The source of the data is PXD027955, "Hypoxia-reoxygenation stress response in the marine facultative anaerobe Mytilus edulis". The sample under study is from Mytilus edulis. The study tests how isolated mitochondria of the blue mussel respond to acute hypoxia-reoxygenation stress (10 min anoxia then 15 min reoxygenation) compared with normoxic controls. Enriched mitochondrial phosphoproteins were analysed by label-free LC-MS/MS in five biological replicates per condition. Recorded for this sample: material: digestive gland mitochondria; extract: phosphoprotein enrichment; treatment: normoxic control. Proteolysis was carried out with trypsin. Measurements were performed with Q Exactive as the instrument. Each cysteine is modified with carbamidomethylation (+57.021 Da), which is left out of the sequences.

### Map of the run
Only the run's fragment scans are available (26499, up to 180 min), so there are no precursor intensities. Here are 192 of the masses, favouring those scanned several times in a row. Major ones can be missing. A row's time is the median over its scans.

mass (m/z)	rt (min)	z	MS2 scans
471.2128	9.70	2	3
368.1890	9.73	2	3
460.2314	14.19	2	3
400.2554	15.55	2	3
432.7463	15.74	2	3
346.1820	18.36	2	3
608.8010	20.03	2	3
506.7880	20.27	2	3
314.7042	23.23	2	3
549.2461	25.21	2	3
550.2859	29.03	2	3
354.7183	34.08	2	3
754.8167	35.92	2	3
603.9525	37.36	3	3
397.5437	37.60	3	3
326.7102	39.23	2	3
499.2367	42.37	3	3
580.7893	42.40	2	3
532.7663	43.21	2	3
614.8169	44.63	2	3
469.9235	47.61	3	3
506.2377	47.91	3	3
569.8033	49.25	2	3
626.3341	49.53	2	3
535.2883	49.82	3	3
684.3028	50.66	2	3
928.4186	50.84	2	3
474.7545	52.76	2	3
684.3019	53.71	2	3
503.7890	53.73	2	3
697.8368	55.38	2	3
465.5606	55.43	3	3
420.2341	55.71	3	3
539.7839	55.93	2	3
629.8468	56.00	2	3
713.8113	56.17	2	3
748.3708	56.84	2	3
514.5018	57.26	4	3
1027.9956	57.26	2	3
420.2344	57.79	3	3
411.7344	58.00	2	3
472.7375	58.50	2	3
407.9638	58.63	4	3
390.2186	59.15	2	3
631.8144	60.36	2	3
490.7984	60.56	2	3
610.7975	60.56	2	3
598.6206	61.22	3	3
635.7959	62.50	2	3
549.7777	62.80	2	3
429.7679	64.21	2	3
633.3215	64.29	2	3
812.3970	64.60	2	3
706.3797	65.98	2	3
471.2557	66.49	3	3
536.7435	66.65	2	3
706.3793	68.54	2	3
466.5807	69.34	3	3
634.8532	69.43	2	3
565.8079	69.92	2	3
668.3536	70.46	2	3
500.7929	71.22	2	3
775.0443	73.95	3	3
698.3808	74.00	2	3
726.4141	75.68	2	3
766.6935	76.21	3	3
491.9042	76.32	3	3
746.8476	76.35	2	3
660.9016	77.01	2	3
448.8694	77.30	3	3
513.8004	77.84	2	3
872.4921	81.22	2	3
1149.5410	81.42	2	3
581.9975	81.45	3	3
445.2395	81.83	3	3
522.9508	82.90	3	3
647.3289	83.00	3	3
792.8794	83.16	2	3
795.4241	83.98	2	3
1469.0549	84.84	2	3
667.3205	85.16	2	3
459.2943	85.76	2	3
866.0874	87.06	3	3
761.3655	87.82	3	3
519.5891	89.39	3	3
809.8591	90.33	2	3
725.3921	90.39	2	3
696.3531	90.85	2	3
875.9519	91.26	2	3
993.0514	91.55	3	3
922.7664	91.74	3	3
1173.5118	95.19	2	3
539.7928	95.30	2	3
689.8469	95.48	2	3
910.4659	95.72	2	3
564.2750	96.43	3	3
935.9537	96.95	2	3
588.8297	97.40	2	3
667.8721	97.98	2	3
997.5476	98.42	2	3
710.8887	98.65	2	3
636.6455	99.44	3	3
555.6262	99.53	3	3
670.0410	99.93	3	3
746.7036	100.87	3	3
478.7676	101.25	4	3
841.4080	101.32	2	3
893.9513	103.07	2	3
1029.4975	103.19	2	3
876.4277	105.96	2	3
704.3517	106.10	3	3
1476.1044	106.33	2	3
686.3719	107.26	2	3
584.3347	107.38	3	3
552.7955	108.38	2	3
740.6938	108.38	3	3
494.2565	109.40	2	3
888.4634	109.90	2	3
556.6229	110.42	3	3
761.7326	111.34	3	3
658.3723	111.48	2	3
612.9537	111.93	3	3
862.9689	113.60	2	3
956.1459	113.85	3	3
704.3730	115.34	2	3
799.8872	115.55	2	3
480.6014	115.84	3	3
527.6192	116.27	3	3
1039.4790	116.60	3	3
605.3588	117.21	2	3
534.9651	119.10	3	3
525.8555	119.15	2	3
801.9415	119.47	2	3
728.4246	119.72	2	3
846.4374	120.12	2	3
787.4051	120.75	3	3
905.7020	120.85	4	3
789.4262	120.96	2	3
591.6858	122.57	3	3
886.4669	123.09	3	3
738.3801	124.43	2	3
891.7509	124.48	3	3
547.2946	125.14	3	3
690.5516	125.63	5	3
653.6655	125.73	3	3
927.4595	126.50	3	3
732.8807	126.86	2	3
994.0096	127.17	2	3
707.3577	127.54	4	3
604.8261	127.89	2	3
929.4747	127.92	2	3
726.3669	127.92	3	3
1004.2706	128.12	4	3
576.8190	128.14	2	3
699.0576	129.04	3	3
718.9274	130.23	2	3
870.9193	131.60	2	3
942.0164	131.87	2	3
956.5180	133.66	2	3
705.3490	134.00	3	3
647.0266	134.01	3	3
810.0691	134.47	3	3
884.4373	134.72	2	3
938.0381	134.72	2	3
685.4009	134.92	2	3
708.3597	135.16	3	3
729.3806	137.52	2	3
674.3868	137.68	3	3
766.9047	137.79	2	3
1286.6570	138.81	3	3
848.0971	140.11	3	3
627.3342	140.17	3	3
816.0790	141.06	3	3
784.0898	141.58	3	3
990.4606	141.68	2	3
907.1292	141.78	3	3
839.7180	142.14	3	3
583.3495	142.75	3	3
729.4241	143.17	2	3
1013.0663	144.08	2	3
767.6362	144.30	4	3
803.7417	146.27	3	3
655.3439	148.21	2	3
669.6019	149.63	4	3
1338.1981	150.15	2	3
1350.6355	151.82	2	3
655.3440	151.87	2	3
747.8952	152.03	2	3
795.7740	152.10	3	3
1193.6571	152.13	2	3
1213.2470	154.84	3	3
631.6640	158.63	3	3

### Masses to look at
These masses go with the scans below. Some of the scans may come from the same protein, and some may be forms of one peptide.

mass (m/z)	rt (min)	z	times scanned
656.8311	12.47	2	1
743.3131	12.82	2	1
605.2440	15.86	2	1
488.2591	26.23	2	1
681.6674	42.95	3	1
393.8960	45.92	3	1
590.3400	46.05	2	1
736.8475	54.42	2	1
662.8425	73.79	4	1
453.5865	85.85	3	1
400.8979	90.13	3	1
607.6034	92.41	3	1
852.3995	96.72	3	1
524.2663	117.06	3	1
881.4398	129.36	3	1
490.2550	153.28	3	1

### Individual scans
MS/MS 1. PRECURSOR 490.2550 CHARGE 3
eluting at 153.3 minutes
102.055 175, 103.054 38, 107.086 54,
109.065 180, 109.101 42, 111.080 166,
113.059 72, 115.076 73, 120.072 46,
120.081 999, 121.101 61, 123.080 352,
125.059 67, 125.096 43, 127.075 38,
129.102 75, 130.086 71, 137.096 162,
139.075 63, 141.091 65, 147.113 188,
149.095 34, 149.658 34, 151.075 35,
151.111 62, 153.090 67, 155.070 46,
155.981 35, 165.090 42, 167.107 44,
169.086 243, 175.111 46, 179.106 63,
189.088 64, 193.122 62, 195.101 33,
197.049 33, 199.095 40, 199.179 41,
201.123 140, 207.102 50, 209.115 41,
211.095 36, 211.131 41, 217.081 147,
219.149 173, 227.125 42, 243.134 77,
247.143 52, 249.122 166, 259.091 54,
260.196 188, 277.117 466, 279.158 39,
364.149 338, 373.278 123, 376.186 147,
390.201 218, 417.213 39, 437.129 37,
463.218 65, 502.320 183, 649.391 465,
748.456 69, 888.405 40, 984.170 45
Leading candidate: TDFVEEVFELIK, almost certain
From: TFAM (MEDL_12468, A0A8S3QLQ9)
Interpreted peaks: 102.055 Imm-E, 120.081 Imm-F, 129.102 y1-18, 130.086 y1-17, 147.113 y1, 189.088 a2, 217.081 b2, 260.196 y2, 364.149 b3, 373.278 y3, 376.186 internal-FVE, 390.201 internal-FEL, 463.218 b4, 502.320 y4, 649.391 y5, 748.456 y6

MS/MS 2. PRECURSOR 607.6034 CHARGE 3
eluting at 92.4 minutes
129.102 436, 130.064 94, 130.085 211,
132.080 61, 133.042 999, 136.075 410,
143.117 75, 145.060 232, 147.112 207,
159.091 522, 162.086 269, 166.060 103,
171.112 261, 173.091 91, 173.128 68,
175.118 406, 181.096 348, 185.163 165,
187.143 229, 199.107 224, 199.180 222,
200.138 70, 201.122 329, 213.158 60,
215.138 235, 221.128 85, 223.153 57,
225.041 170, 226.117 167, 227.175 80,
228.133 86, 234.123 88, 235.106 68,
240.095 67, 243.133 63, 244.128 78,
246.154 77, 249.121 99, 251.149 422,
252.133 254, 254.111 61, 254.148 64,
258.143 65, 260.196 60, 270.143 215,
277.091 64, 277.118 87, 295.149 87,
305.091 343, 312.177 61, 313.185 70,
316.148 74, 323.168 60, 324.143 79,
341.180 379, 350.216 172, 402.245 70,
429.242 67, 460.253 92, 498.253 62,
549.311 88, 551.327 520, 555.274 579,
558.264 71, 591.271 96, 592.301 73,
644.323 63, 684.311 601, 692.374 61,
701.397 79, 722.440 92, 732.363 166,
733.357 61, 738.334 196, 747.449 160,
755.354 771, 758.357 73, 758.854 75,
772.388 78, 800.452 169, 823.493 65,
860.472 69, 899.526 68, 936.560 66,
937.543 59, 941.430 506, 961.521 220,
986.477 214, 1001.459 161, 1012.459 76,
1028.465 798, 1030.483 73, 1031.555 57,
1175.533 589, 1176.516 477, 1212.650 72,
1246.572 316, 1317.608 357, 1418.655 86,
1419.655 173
Leading candidate: SGCPTAAFSWAEGWHR with an M+1 precursor, almost certain
From: MACPF domain-containing protein (MEDL_42366, A0A8S3TEP1)
Interpreted peaks: 133.042 Imm-C(cam), 145.060 b2, 159.091 Imm-W, 175.118 y1, 226.117 internal-TAA-18, 244.128 internal-TAA, 252.133 internal-PTA-18, 270.143 internal-PTA, 277.091 a3, 295.149 y2-17, 305.091 b3, 312.177 y2, 341.180 internal-PTAA, 498.253 y3, 555.274 y4, 684.311 y5, 738.334 y6-17, 755.354 y6, 758.357 y13^2, 758.854 y13^2 iso1, 941.430 y7, 1028.465 y8, 1175.533 y9, 1246.572 y10, 1317.608 y11, 1418.655 y12, 1419.655 y12 iso1

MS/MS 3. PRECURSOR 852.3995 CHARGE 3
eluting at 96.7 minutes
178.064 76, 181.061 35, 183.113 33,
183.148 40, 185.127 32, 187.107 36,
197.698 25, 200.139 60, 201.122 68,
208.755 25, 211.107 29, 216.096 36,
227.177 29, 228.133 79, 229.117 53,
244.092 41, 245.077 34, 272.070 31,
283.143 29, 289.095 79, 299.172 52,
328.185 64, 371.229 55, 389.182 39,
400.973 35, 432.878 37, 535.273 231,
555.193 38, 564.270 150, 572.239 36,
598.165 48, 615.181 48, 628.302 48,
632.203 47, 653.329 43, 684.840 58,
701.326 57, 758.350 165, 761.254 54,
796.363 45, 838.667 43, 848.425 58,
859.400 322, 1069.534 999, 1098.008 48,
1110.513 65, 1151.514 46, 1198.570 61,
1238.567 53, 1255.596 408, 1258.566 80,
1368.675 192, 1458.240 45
Leading candidate: CQNNDEVLDVLGEPITGHGTSGSR, almost certain
From: TIM21-like protein, mitochondrial (MEDL_50818, A0A8S3TXW2)
Interpreted peaks: 201.122 internal-EV-28, 211.107 internal-EV-18, 229.117 internal-EV, 245.077 internal-DE, 272.070 b2-17, 289.095 b2, 328.185 internal-VLD, 389.182 y4-17, 535.273 y11^2, 564.270 y6, 615.181 b5-17, 628.302 y13^2, 632.203 b5, 684.840 y14^2, 701.326 y7, 758.350 y8, 761.254 b6, 848.425 y17^2, 859.400 y9, 1069.534 y11, 1110.513 b21-17^2, 1198.570 y12, 1238.567 y13-17, 1255.596 y13, 1368.675 y14

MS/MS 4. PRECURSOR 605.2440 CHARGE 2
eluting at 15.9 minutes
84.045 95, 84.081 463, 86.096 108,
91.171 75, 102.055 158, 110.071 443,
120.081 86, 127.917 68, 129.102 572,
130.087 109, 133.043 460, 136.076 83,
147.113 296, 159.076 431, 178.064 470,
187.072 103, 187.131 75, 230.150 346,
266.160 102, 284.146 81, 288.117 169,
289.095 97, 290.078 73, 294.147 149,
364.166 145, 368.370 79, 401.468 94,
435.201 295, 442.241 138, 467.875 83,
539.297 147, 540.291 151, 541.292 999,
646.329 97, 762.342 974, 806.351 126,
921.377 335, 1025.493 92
Leading candidate: TGECPTEAGCK, highly likely
From: Tyrosine-protein phosphatase non-receptor type 5,Receptor-type tyrosine-protein phosphatase eta (MEDL_3329, A0A8S3PVS8)
Interpreted peaks: 84.045 Imm-E-18, 84.081 Imm-K-17, 102.055 Imm-E, 129.102 y1-18, 130.087 y1-17, 133.043 Imm-C(cam), 147.113 y1, 159.076 b2, 288.117 b3, 289.095 internal-AGC, 364.166 y3, 435.201 y4, 762.342 y7

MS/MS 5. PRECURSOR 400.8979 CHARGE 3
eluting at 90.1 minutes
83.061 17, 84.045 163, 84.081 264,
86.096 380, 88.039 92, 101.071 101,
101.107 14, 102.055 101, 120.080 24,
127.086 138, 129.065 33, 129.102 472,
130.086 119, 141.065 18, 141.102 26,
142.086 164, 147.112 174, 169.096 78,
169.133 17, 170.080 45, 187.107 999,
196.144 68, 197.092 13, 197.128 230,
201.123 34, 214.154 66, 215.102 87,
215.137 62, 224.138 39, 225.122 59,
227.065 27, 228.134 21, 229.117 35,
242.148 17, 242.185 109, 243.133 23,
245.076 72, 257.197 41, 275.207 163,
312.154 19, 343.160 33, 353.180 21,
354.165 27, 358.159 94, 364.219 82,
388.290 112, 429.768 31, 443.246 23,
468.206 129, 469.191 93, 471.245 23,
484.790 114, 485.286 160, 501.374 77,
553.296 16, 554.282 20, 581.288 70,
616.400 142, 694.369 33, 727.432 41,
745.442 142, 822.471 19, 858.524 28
Leading candidate: DVQLEDILKK, almost certain
From: ABCD3 (MEDL_44798, A0A8S3TQM2)
Interpreted peaks: 84.045 Imm-E-18, 84.081 Imm-K-17, 86.096 Imm-L/I, 88.039 a1, 101.071 Imm-Q, 101.107 Imm-K, 102.055 Imm-E, 129.102 y1-18, 130.086 y1-17, 147.112 y1, 187.107 a2, 197.092 b2-18, 201.123 internal-DI-28, 214.154 internal-QL-28, 215.102 b2, 215.137 internal-LE-28, 225.122 internal-LE-18, 227.065 internal-ED-18, 228.134 internal-VQ, 229.117 internal-DI, 242.148 internal-QL, 242.185 internal-LK, 243.133 internal-LE, 245.076 internal-ED, 257.197 y2-18, 275.207 y2, 343.160 b3, 358.159 internal-LED, 364.219 y6-18^2, 388.290 y3, 429.768 y7^2, 471.245 internal-LEDI, 484.790 y8-18^2, 485.286 y8-17^2, 501.374 y4, 616.400 y5, 727.432 y6-18, 745.442 y6, 858.524 y7

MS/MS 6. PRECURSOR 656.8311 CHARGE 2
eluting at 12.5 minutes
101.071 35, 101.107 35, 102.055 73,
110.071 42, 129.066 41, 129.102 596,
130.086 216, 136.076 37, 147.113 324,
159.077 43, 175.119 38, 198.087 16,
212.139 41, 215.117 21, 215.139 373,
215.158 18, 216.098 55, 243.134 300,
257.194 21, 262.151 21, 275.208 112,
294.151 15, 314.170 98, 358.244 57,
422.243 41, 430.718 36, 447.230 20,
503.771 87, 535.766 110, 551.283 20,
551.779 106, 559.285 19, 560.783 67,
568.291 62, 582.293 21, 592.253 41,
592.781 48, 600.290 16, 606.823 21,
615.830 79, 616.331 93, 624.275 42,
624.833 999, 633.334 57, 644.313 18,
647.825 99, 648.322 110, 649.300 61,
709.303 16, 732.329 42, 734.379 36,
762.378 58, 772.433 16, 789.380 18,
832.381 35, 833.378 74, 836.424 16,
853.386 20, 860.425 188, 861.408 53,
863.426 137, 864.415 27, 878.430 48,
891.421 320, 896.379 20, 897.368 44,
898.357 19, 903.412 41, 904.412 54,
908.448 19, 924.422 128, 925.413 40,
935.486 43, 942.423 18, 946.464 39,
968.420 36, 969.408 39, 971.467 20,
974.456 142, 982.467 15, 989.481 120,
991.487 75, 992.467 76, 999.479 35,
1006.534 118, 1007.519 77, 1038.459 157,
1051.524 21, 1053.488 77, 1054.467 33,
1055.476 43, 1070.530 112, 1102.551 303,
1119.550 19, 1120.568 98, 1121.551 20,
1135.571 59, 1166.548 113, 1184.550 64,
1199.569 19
Leading candidate: LEAYREEM[Oxidation]KK, almost certain
From: TFAM (MEDL_12468, A0A8S3QLQ9)
Interpreted peaks: 101.107 Imm-K, 102.055 Imm-E, 129.102 y1-18, 130.086 y1-17, 136.076 Imm-Y, 147.113 y1, 215.139 a2, 243.134 b2, 257.194 y2-18, 275.208 y2, 314.170 b3, 358.244 y3-64, 422.243 y3, 503.771 y8-64^2, 535.766 y8^2, 551.283 y4, 568.291 y9-64^2, 600.290 y9^2, 616.331 y5-64, 624.833 p-64^2, 633.334 b5, 647.825 p-18^2, 648.322 p-17^2, 734.379 a6, 762.378 b6, 772.433 y6-64, 836.424 y6, 863.426 a7, 891.421 b7, 935.486 y7-64, 974.456 b8-64, 982.467 y7-17, 999.479 y7, 1006.534 y8-64, 1038.459 b8, 1070.530 y8, 1102.551 b9-64, 1135.571 y9-64, 1166.548 b9, 1199.569 y9

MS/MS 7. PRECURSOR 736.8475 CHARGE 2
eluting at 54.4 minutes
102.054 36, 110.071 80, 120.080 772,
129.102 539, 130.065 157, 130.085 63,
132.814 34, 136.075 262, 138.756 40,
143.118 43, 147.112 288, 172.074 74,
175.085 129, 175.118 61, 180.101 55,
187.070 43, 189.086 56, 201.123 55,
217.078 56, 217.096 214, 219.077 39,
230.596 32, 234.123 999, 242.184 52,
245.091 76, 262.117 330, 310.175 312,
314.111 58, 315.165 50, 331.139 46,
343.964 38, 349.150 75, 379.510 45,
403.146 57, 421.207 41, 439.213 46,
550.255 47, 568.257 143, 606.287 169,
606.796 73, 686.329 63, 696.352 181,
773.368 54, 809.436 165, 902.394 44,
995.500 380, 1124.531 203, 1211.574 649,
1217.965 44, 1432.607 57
Leading candidate: NFSEGELKEEYK, almost certain
From: C-type lectin domain-containing protein (MEDL_35885, A0A8S3SVR4)
Interpreted peaks: 102.054 Imm-E, 120.080 Imm-F, 129.102 y1-18, 130.085 y1-17, 136.075 Imm-Y, 147.112 y1, 187.070 internal-EG, 234.123 a2, 242.184 internal-LK, 245.091 b2-17, 262.117 b2, 310.175 y2, 331.139 b3-18, 349.150 b3, 403.146 internal-SEGE, 421.207 y3-18, 439.213 y3, 568.257 y4, 606.287 y10^2, 696.352 y5, 809.436 y6, 995.500 y8, 1124.531 y9, 1211.574 y10

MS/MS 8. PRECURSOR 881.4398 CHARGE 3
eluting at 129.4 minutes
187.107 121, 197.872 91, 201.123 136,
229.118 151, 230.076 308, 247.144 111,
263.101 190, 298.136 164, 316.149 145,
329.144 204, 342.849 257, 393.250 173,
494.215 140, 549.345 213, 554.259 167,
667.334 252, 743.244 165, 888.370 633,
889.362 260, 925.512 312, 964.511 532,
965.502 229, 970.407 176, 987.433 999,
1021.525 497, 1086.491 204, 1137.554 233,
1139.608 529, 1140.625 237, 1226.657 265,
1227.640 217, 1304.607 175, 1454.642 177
Leading candidate: no peptide assigned

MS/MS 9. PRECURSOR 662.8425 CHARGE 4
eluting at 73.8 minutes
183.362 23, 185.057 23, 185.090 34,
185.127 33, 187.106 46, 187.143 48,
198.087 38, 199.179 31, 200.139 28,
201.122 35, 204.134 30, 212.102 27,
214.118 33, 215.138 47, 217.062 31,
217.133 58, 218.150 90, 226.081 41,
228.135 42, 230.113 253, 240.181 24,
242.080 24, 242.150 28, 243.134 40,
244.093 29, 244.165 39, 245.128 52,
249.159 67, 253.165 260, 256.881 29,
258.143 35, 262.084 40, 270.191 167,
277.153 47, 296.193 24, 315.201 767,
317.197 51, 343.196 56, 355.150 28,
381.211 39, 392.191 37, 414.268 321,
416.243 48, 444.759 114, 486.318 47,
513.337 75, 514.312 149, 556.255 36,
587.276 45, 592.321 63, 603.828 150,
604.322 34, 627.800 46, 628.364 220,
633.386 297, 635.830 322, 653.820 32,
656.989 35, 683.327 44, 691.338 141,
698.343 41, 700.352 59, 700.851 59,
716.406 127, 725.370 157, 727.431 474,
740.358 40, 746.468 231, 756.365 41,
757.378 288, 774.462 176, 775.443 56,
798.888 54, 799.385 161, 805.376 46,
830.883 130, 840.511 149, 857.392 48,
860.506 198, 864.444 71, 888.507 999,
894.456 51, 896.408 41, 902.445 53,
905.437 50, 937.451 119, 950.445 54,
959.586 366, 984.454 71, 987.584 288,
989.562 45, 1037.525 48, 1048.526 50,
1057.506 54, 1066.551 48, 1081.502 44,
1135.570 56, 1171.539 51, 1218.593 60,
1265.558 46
Leading candidate: unassigned

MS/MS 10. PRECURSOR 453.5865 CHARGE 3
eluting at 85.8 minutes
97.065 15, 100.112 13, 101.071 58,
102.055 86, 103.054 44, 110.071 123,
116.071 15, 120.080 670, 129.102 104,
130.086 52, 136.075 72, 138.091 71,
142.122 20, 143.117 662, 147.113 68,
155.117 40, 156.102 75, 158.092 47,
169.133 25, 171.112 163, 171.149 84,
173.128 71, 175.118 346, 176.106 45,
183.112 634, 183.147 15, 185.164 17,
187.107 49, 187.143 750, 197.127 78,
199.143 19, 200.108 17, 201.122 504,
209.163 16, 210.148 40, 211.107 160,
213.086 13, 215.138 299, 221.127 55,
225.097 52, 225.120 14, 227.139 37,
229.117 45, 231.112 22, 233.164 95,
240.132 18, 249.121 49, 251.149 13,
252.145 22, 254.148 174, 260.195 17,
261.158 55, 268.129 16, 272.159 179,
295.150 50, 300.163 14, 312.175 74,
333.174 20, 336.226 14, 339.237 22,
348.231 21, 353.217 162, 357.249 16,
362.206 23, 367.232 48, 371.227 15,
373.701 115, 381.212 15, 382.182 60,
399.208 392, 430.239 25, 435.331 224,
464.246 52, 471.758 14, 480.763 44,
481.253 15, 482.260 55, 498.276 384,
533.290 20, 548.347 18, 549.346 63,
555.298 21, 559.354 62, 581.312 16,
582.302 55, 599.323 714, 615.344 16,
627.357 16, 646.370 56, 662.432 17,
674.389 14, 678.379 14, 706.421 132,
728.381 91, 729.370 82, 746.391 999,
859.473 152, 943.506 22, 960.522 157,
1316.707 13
Leading candidate: EVGITLFTVSHR, almost certain
From: ABCD3 (MEDL_44798, A0A8S3TQM2)
Interpreted peaks: 102.055 a1, 110.071 Imm-H, 120.080 Imm-F, 143.117 internal-GI-28, 158.092 y1-17, 171.112 internal-GI, 175.118 y1, 187.107 internal-VS, 187.143 internal-IT-28, 197.127 internal-IT-18, 200.108 y3^2, 201.122 a2, 211.107 b2-18, 215.138 internal-IT, 221.127 internal-FT-28, 225.097 internal-SH, 229.117 b2, 231.112 internal-FT-18, 233.164 internal-LF-28, 249.121 internal-FT, 254.148 internal-GIT-18, 261.158 internal-LF, 268.129 b3-18, 272.159 internal-GIT, 295.150 y2-17, 300.163 y5^2, 312.175 y2, 362.206 internal-TLF, 371.227 internal-VGIT, 373.701 y6^2, 381.212 b4-18, 382.182 y3-17, 399.208 y3, 430.239 y7^2, 471.758 y8-18^2, 480.763 y8^2, 481.253 y4-17, 482.260 b5-18, 498.276 y4, 581.312 y5-18, 582.302 y5-17, 599.323 y5, 615.344 y11^2, 728.381 y6-18, 729.370 y6-17, 746.391 y6, 859.473 y7

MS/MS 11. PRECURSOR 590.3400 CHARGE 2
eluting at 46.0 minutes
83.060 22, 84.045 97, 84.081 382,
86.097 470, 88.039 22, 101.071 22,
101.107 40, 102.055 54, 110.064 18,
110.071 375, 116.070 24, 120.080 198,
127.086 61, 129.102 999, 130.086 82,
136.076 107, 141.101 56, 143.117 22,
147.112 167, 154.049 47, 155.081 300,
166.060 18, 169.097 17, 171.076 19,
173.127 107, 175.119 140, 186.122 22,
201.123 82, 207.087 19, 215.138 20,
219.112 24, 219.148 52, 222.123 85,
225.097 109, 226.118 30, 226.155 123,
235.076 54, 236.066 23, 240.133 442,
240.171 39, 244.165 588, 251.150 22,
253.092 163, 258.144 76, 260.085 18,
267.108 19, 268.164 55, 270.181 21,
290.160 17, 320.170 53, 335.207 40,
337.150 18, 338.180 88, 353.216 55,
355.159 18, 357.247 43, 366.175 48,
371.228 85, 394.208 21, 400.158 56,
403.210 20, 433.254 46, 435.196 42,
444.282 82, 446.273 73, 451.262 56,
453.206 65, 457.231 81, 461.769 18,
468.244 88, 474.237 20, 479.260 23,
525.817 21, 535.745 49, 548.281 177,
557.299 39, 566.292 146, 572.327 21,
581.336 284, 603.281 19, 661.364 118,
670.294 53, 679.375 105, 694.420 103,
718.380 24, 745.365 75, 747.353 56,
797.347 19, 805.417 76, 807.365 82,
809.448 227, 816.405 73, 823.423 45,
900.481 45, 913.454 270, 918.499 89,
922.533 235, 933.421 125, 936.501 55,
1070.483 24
Leading candidate: EKIDIHSLPK, almost certain
From: TFAM (MEDL_12468, A0A8S3QLQ9)
Interpreted peaks: 84.045 Imm-E-18, 84.081 Imm-K-17, 86.097 Imm-L/I, 88.039 Imm-D, 101.107 Imm-K, 102.055 a1, 110.071 Imm-H, 129.102 y1-18, 130.086 y1-17, 147.112 y1, 226.155 y2-18, 240.133 b2-18, 244.165 y2, 258.144 b2, 320.170 internal-IHS-18, 338.180 internal-IHS, 353.216 b3-18, 357.247 y3, 366.175 internal-DIH, 371.228 b3, 403.210 b7-18^2, 444.282 y4, 451.262 internal-IHSL, 453.206 internal-DIHS, 461.769 y8^2, 468.244 b4-18, 479.260 internal-IDIH, 525.817 y9^2, 581.336 y5, 694.420 y6, 718.380 b6-18, 805.417 b7-18, 809.448 y7, 823.423 b7, 918.499 b8-18, 922.533 y8, 936.501 b8

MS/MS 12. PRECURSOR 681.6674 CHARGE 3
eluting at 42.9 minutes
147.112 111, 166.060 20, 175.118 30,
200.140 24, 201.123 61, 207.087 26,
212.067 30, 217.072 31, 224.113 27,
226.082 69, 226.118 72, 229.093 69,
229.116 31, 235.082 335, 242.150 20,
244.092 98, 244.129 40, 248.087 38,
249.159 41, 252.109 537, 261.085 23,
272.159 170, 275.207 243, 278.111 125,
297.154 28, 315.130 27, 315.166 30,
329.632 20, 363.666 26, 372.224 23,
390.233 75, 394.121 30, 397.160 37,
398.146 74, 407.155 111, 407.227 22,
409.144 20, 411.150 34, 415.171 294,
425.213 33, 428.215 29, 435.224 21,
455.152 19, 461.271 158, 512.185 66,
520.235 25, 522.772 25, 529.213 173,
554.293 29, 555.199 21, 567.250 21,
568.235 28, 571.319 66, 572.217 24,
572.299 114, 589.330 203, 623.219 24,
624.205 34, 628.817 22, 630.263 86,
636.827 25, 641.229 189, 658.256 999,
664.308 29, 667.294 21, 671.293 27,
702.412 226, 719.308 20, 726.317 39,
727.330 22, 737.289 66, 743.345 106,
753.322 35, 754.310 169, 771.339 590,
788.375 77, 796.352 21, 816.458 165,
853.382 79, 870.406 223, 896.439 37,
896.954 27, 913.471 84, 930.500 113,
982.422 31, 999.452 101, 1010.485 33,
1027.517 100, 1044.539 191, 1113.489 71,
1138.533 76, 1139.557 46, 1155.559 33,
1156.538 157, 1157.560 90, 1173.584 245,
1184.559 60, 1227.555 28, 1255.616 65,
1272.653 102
Leading candidate: NHYNEIVENNNLQADKK, almost certain
From: TFAM (MEDL_12468, A0A8S3QLQ9)
Interpreted peaks: 147.112 y1, 201.123 internal-VE-28, 224.113 a2, 226.082 internal-NE-18, 229.093 internal-NN, 229.116 internal-VE, 235.082 b2-17, 242.150 internal-LQ, 244.092 internal-NE, 244.129 internal-DK, 252.109 b2, 275.207 y2, 278.111 internal-YN, 315.130 internal-QAD, 315.166 internal-ADK, 329.632 b5^2, 372.224 y3-18, 390.233 y3, 397.160 b3-18, 398.146 b3-17, 407.155 internal-YNE, 415.171 b3, 428.215 internal-LQAD, 461.271 y4, 512.185 b4-17, 522.772 y9^2, 529.213 b4, 571.319 y5-18, 572.299 y5-17, 589.330 y5, 630.263 a5, 636.827 y11^2, 641.229 b5-17, 658.256 b5, 671.293 b11^2, 702.412 y6, 743.345 a6, 753.322 b6-18, 754.310 b6-17, 771.339 b6, 816.458 y7, 853.382 b7-17, 870.406 b7, 896.439 y15^2, 913.471 y8-17, 930.500 y8, 982.422 b8-17, 999.452 b8, 1027.517 y9-17, 1044.539 y9, 1113.489 b9, 1173.584 y10, 1255.616 y11-17, 1272.653 y11

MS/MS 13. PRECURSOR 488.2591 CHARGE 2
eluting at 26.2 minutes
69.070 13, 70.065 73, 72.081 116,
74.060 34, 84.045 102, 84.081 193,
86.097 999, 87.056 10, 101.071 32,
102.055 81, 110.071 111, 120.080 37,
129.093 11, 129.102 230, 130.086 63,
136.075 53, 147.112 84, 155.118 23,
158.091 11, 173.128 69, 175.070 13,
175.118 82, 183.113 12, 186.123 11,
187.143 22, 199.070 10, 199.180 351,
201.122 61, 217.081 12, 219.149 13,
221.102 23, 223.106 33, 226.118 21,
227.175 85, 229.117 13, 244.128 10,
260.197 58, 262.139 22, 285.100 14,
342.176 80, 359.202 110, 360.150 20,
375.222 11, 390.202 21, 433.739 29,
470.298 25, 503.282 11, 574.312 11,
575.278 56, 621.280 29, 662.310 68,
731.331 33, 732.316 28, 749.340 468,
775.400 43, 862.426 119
Leading candidate: ISSNALQDK, almost certain
From: Tyrosine-protein phosphatase non-receptor type 5,Receptor-type tyrosine-protein phosphatase eta (MEDL_3329, A0A8S3PVS8)
Interpreted peaks: 84.045 Imm-Q-17, 84.081 Imm-K-17, 86.097 Imm-L/I, 87.056 Imm-N, 101.071 Imm-Q, 129.102 y1-18, 130.086 y1-17, 147.112 y1, 173.128 a2, 183.113 b2-18, 201.122 b2, 244.128 y2-18, 262.139 y2, 360.150 internal-SSNA, 390.202 y3, 503.282 y4, 574.312 y5, 775.400 y7, 862.426 y8
Probably mixed in: LLSSSEPSR (2+, m/z 488.26): 175.118 y1, 227.175 b2, 359.202 y3, 575.278 y5, 662.310 y6, 749.340 y7

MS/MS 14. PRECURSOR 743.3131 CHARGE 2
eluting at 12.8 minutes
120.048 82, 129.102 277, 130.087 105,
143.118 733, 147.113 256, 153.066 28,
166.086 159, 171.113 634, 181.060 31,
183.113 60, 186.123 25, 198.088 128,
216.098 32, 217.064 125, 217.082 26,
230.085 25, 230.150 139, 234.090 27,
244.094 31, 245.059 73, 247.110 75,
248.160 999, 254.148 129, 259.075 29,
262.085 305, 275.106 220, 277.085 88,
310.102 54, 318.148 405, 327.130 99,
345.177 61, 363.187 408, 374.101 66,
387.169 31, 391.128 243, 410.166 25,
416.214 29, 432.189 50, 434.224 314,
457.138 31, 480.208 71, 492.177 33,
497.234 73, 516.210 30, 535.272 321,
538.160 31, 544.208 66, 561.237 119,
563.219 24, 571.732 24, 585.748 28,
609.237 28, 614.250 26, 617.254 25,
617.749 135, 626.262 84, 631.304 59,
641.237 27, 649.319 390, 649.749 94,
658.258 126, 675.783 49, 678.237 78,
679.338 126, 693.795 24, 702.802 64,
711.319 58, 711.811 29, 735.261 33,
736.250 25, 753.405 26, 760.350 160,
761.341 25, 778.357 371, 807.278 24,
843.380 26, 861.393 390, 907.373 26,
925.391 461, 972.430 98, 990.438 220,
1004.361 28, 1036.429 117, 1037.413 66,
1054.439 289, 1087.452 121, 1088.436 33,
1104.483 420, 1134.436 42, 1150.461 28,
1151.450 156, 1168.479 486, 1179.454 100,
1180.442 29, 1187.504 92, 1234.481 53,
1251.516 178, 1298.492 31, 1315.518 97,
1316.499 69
Leading candidate: no peptide assigned

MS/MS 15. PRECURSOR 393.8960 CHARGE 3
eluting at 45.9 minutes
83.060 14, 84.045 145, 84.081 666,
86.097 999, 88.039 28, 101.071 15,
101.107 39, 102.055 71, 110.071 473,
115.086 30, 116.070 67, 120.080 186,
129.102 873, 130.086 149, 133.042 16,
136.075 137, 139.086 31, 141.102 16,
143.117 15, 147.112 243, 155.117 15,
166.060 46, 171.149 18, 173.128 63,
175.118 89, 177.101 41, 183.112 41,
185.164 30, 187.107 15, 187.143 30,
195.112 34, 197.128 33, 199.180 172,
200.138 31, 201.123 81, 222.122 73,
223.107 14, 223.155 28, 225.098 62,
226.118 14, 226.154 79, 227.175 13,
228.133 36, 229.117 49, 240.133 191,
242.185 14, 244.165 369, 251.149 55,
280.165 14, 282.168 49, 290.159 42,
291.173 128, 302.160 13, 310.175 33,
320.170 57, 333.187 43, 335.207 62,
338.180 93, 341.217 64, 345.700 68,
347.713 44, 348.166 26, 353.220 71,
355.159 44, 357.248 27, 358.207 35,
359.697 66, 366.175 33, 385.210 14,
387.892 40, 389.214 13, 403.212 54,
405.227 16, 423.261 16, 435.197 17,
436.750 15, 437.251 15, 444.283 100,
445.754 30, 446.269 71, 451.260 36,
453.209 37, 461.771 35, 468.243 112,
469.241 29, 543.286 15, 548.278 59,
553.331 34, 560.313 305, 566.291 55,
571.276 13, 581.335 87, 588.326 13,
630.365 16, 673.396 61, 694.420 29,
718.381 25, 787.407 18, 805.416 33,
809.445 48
The same neutral mass as scan 11, in a different charge state and at about the same time. Shared peaks include scan 11's y1, y2, y3, y4, y5, y6, y7 and y8^2.
Leading candidate: EKIDIHSLPK, almost certain
From: TFAM (MEDL_12468, A0A8S3QLQ9)
Interpreted peaks: 84.045 Imm-E-18, 84.081 Imm-K-17, 86.097 Imm-L/I, 88.039 Imm-D, 101.107 Imm-K, 102.055 a1, 110.071 Imm-H, 129.102 y1-18, 130.086 y1-17, 147.112 y1, 173.128 internal-SL-28, 183.112 internal-SL-18, 201.123 internal-SL, 223.155 internal-IH-28, 225.098 internal-HS, 226.154 y2-18, 229.117 internal-ID, 240.133 b2-18, 242.185 internal-KI, 244.165 y2, 251.149 internal-IH, 282.168 y5-18^2, 291.173 y5^2, 320.170 internal-IHS-18, 338.180 internal-IHS, 347.713 y6^2, 353.220 b3-18, 357.248 y3, 359.697 b6-18^2, 366.175 internal-DIH, 387.892 p-18^3, 403.212 b7-18^2, 405.227 y7^2, 444.283 y4, 453.209 internal-DIHS, 461.771 y8^2, 468.243 b4-18, 581.335 y5, 694.420 y6, 718.381 b6-18, 805.416 b7-18, 809.445 y7
Probably mixed in: LINIASR (2+, m/z 393.75): 175.118 y1, 227.175 b2, 333.187 y3, 341.217 b3, 446.269 y4, 560.313 y5, 673.396 y6

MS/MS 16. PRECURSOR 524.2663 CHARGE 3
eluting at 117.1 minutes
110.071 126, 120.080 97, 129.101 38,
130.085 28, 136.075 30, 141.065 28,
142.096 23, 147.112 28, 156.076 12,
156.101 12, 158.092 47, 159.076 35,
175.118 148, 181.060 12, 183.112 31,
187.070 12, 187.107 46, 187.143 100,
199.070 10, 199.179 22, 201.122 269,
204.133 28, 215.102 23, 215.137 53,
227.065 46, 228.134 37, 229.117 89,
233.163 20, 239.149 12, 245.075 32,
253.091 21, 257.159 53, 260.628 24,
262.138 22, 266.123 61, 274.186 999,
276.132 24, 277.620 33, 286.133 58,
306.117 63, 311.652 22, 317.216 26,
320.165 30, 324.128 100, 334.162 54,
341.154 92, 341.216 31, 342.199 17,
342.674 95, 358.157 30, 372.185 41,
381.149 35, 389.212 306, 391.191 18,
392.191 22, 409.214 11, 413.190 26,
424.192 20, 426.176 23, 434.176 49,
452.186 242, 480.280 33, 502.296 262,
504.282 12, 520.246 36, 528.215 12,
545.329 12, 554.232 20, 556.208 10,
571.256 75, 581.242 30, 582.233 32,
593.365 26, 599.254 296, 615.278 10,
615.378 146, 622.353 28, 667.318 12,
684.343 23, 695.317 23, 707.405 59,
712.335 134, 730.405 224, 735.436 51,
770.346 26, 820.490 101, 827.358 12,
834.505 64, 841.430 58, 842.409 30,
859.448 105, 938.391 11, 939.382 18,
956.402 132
Leading candidate: ADHQFLEDLIDVR, almost certain
From: Large ribosomal subunit protein uL4m (MEDL_62930, A0A8S3VAX0)
Interpreted peaks: 110.071 Imm-H, 120.080 Imm-F, 158.092 y1-17, 159.076 a2, 175.118 y1, 187.070 b2, 187.107 internal-DV-28, 201.122 internal-DL-28, 215.102 internal-DV, 227.065 internal-ED-18, 229.117 internal-DL, 245.075 internal-ED, 253.091 internal-DH, 257.159 y2-17, 266.123 internal-HQ, 274.186 y2, 276.132 internal-QF, 306.117 b3-18, 324.128 b3, 342.199 internal-DLI, 358.157 internal-LED, 372.185 y3-17, 381.149 internal-DHQ, 389.212 y3, 413.190 internal-HQF, 424.192 a4, 434.176 b4-18, 452.186 b4, 502.296 y4, 528.215 internal-DHQF, 571.256 a5, 581.242 b5-18, 582.233 b5-17, 599.254 b5, 615.378 y5, 684.343 y11-17^2, 695.317 b6-17, 712.335 b6, 730.405 y6, 841.430 y7-18, 859.448 y7, 938.391 b8-18, 939.382 b8-17, 956.402 b8

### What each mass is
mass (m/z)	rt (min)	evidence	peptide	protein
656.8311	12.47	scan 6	LEAYREEM[Oxidation]KK	TFAM (A0A8S3QLQ9)
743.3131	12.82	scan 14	no label	-
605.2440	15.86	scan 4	TGECPTEAGCK	Tyrosine-protein phosphatase non-receptor type 5,Receptor-type tyrosine-protein phosphatase eta (A0A8S3PVS8)
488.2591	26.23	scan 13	ISSNALQDK	Tyrosine-protein phosphatase non-receptor type 5,Receptor-type tyrosine-protein phosphatase eta (A0A8S3PVS8)
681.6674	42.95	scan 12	NHYNEIVENNNLQADKK	TFAM (A0A8S3QLQ9)
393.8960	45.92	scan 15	EKIDIHSLPK	TFAM (A0A8S3QLQ9)
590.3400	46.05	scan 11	EKIDIHSLPK	TFAM (A0A8S3QLQ9)
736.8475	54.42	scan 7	NFSEGELKEEYK	C-type lectin domain-containing protein (A0A8S3SVR4)
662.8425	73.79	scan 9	no label	-
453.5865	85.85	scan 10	EVGITLFTVSHR	ABCD3 (A0A8S3TQM2)
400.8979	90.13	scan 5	DVQLEDILKK	ABCD3 (A0A8S3TQM2)
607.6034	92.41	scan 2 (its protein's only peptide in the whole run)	SGCPTAAFSWAEGWHR with an M+1 precursor	MACPF domain-containing protein (A0A8S3TEP1) (rests on one peptide)
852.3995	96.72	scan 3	CQNNDEVLDVLGEPITGHGTSGSR	TIM21-like protein, mitochondrial (A0A8S3TXW2)
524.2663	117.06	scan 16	ADHQFLEDLIDVR	Large ribosomal subunit protein uL4m (A0A8S3VAX0)
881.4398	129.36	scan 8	no label	-
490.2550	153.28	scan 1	TDFVEEVFELIK	TFAM (A0A8S3QLQ9)

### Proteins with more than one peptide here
- Scans 1, 6, 11, 12 and 15: 4 peptides of TFAM (MEDL_12468, A0A8S3QLQ9). These scans cover residues 43-52, 67-83, 115-124 and 253-264 of its 273 residues.
- Scans 4 and 13: 2 peptides of Tyrosine-protein phosphatase non-receptor type 5,Receptor-type tyrosine-protein phosphatase eta (MEDL_3329, A0A8S3PVS8). These scans cover residues 177-187 and 1196-1204 of its 1340 residues.
- Scans 5 and 10: 2 peptides of ABCD3 (MEDL_44798, A0A8S3TQM2). These scans cover residues 43-52 and 119-130 of its 163 residues.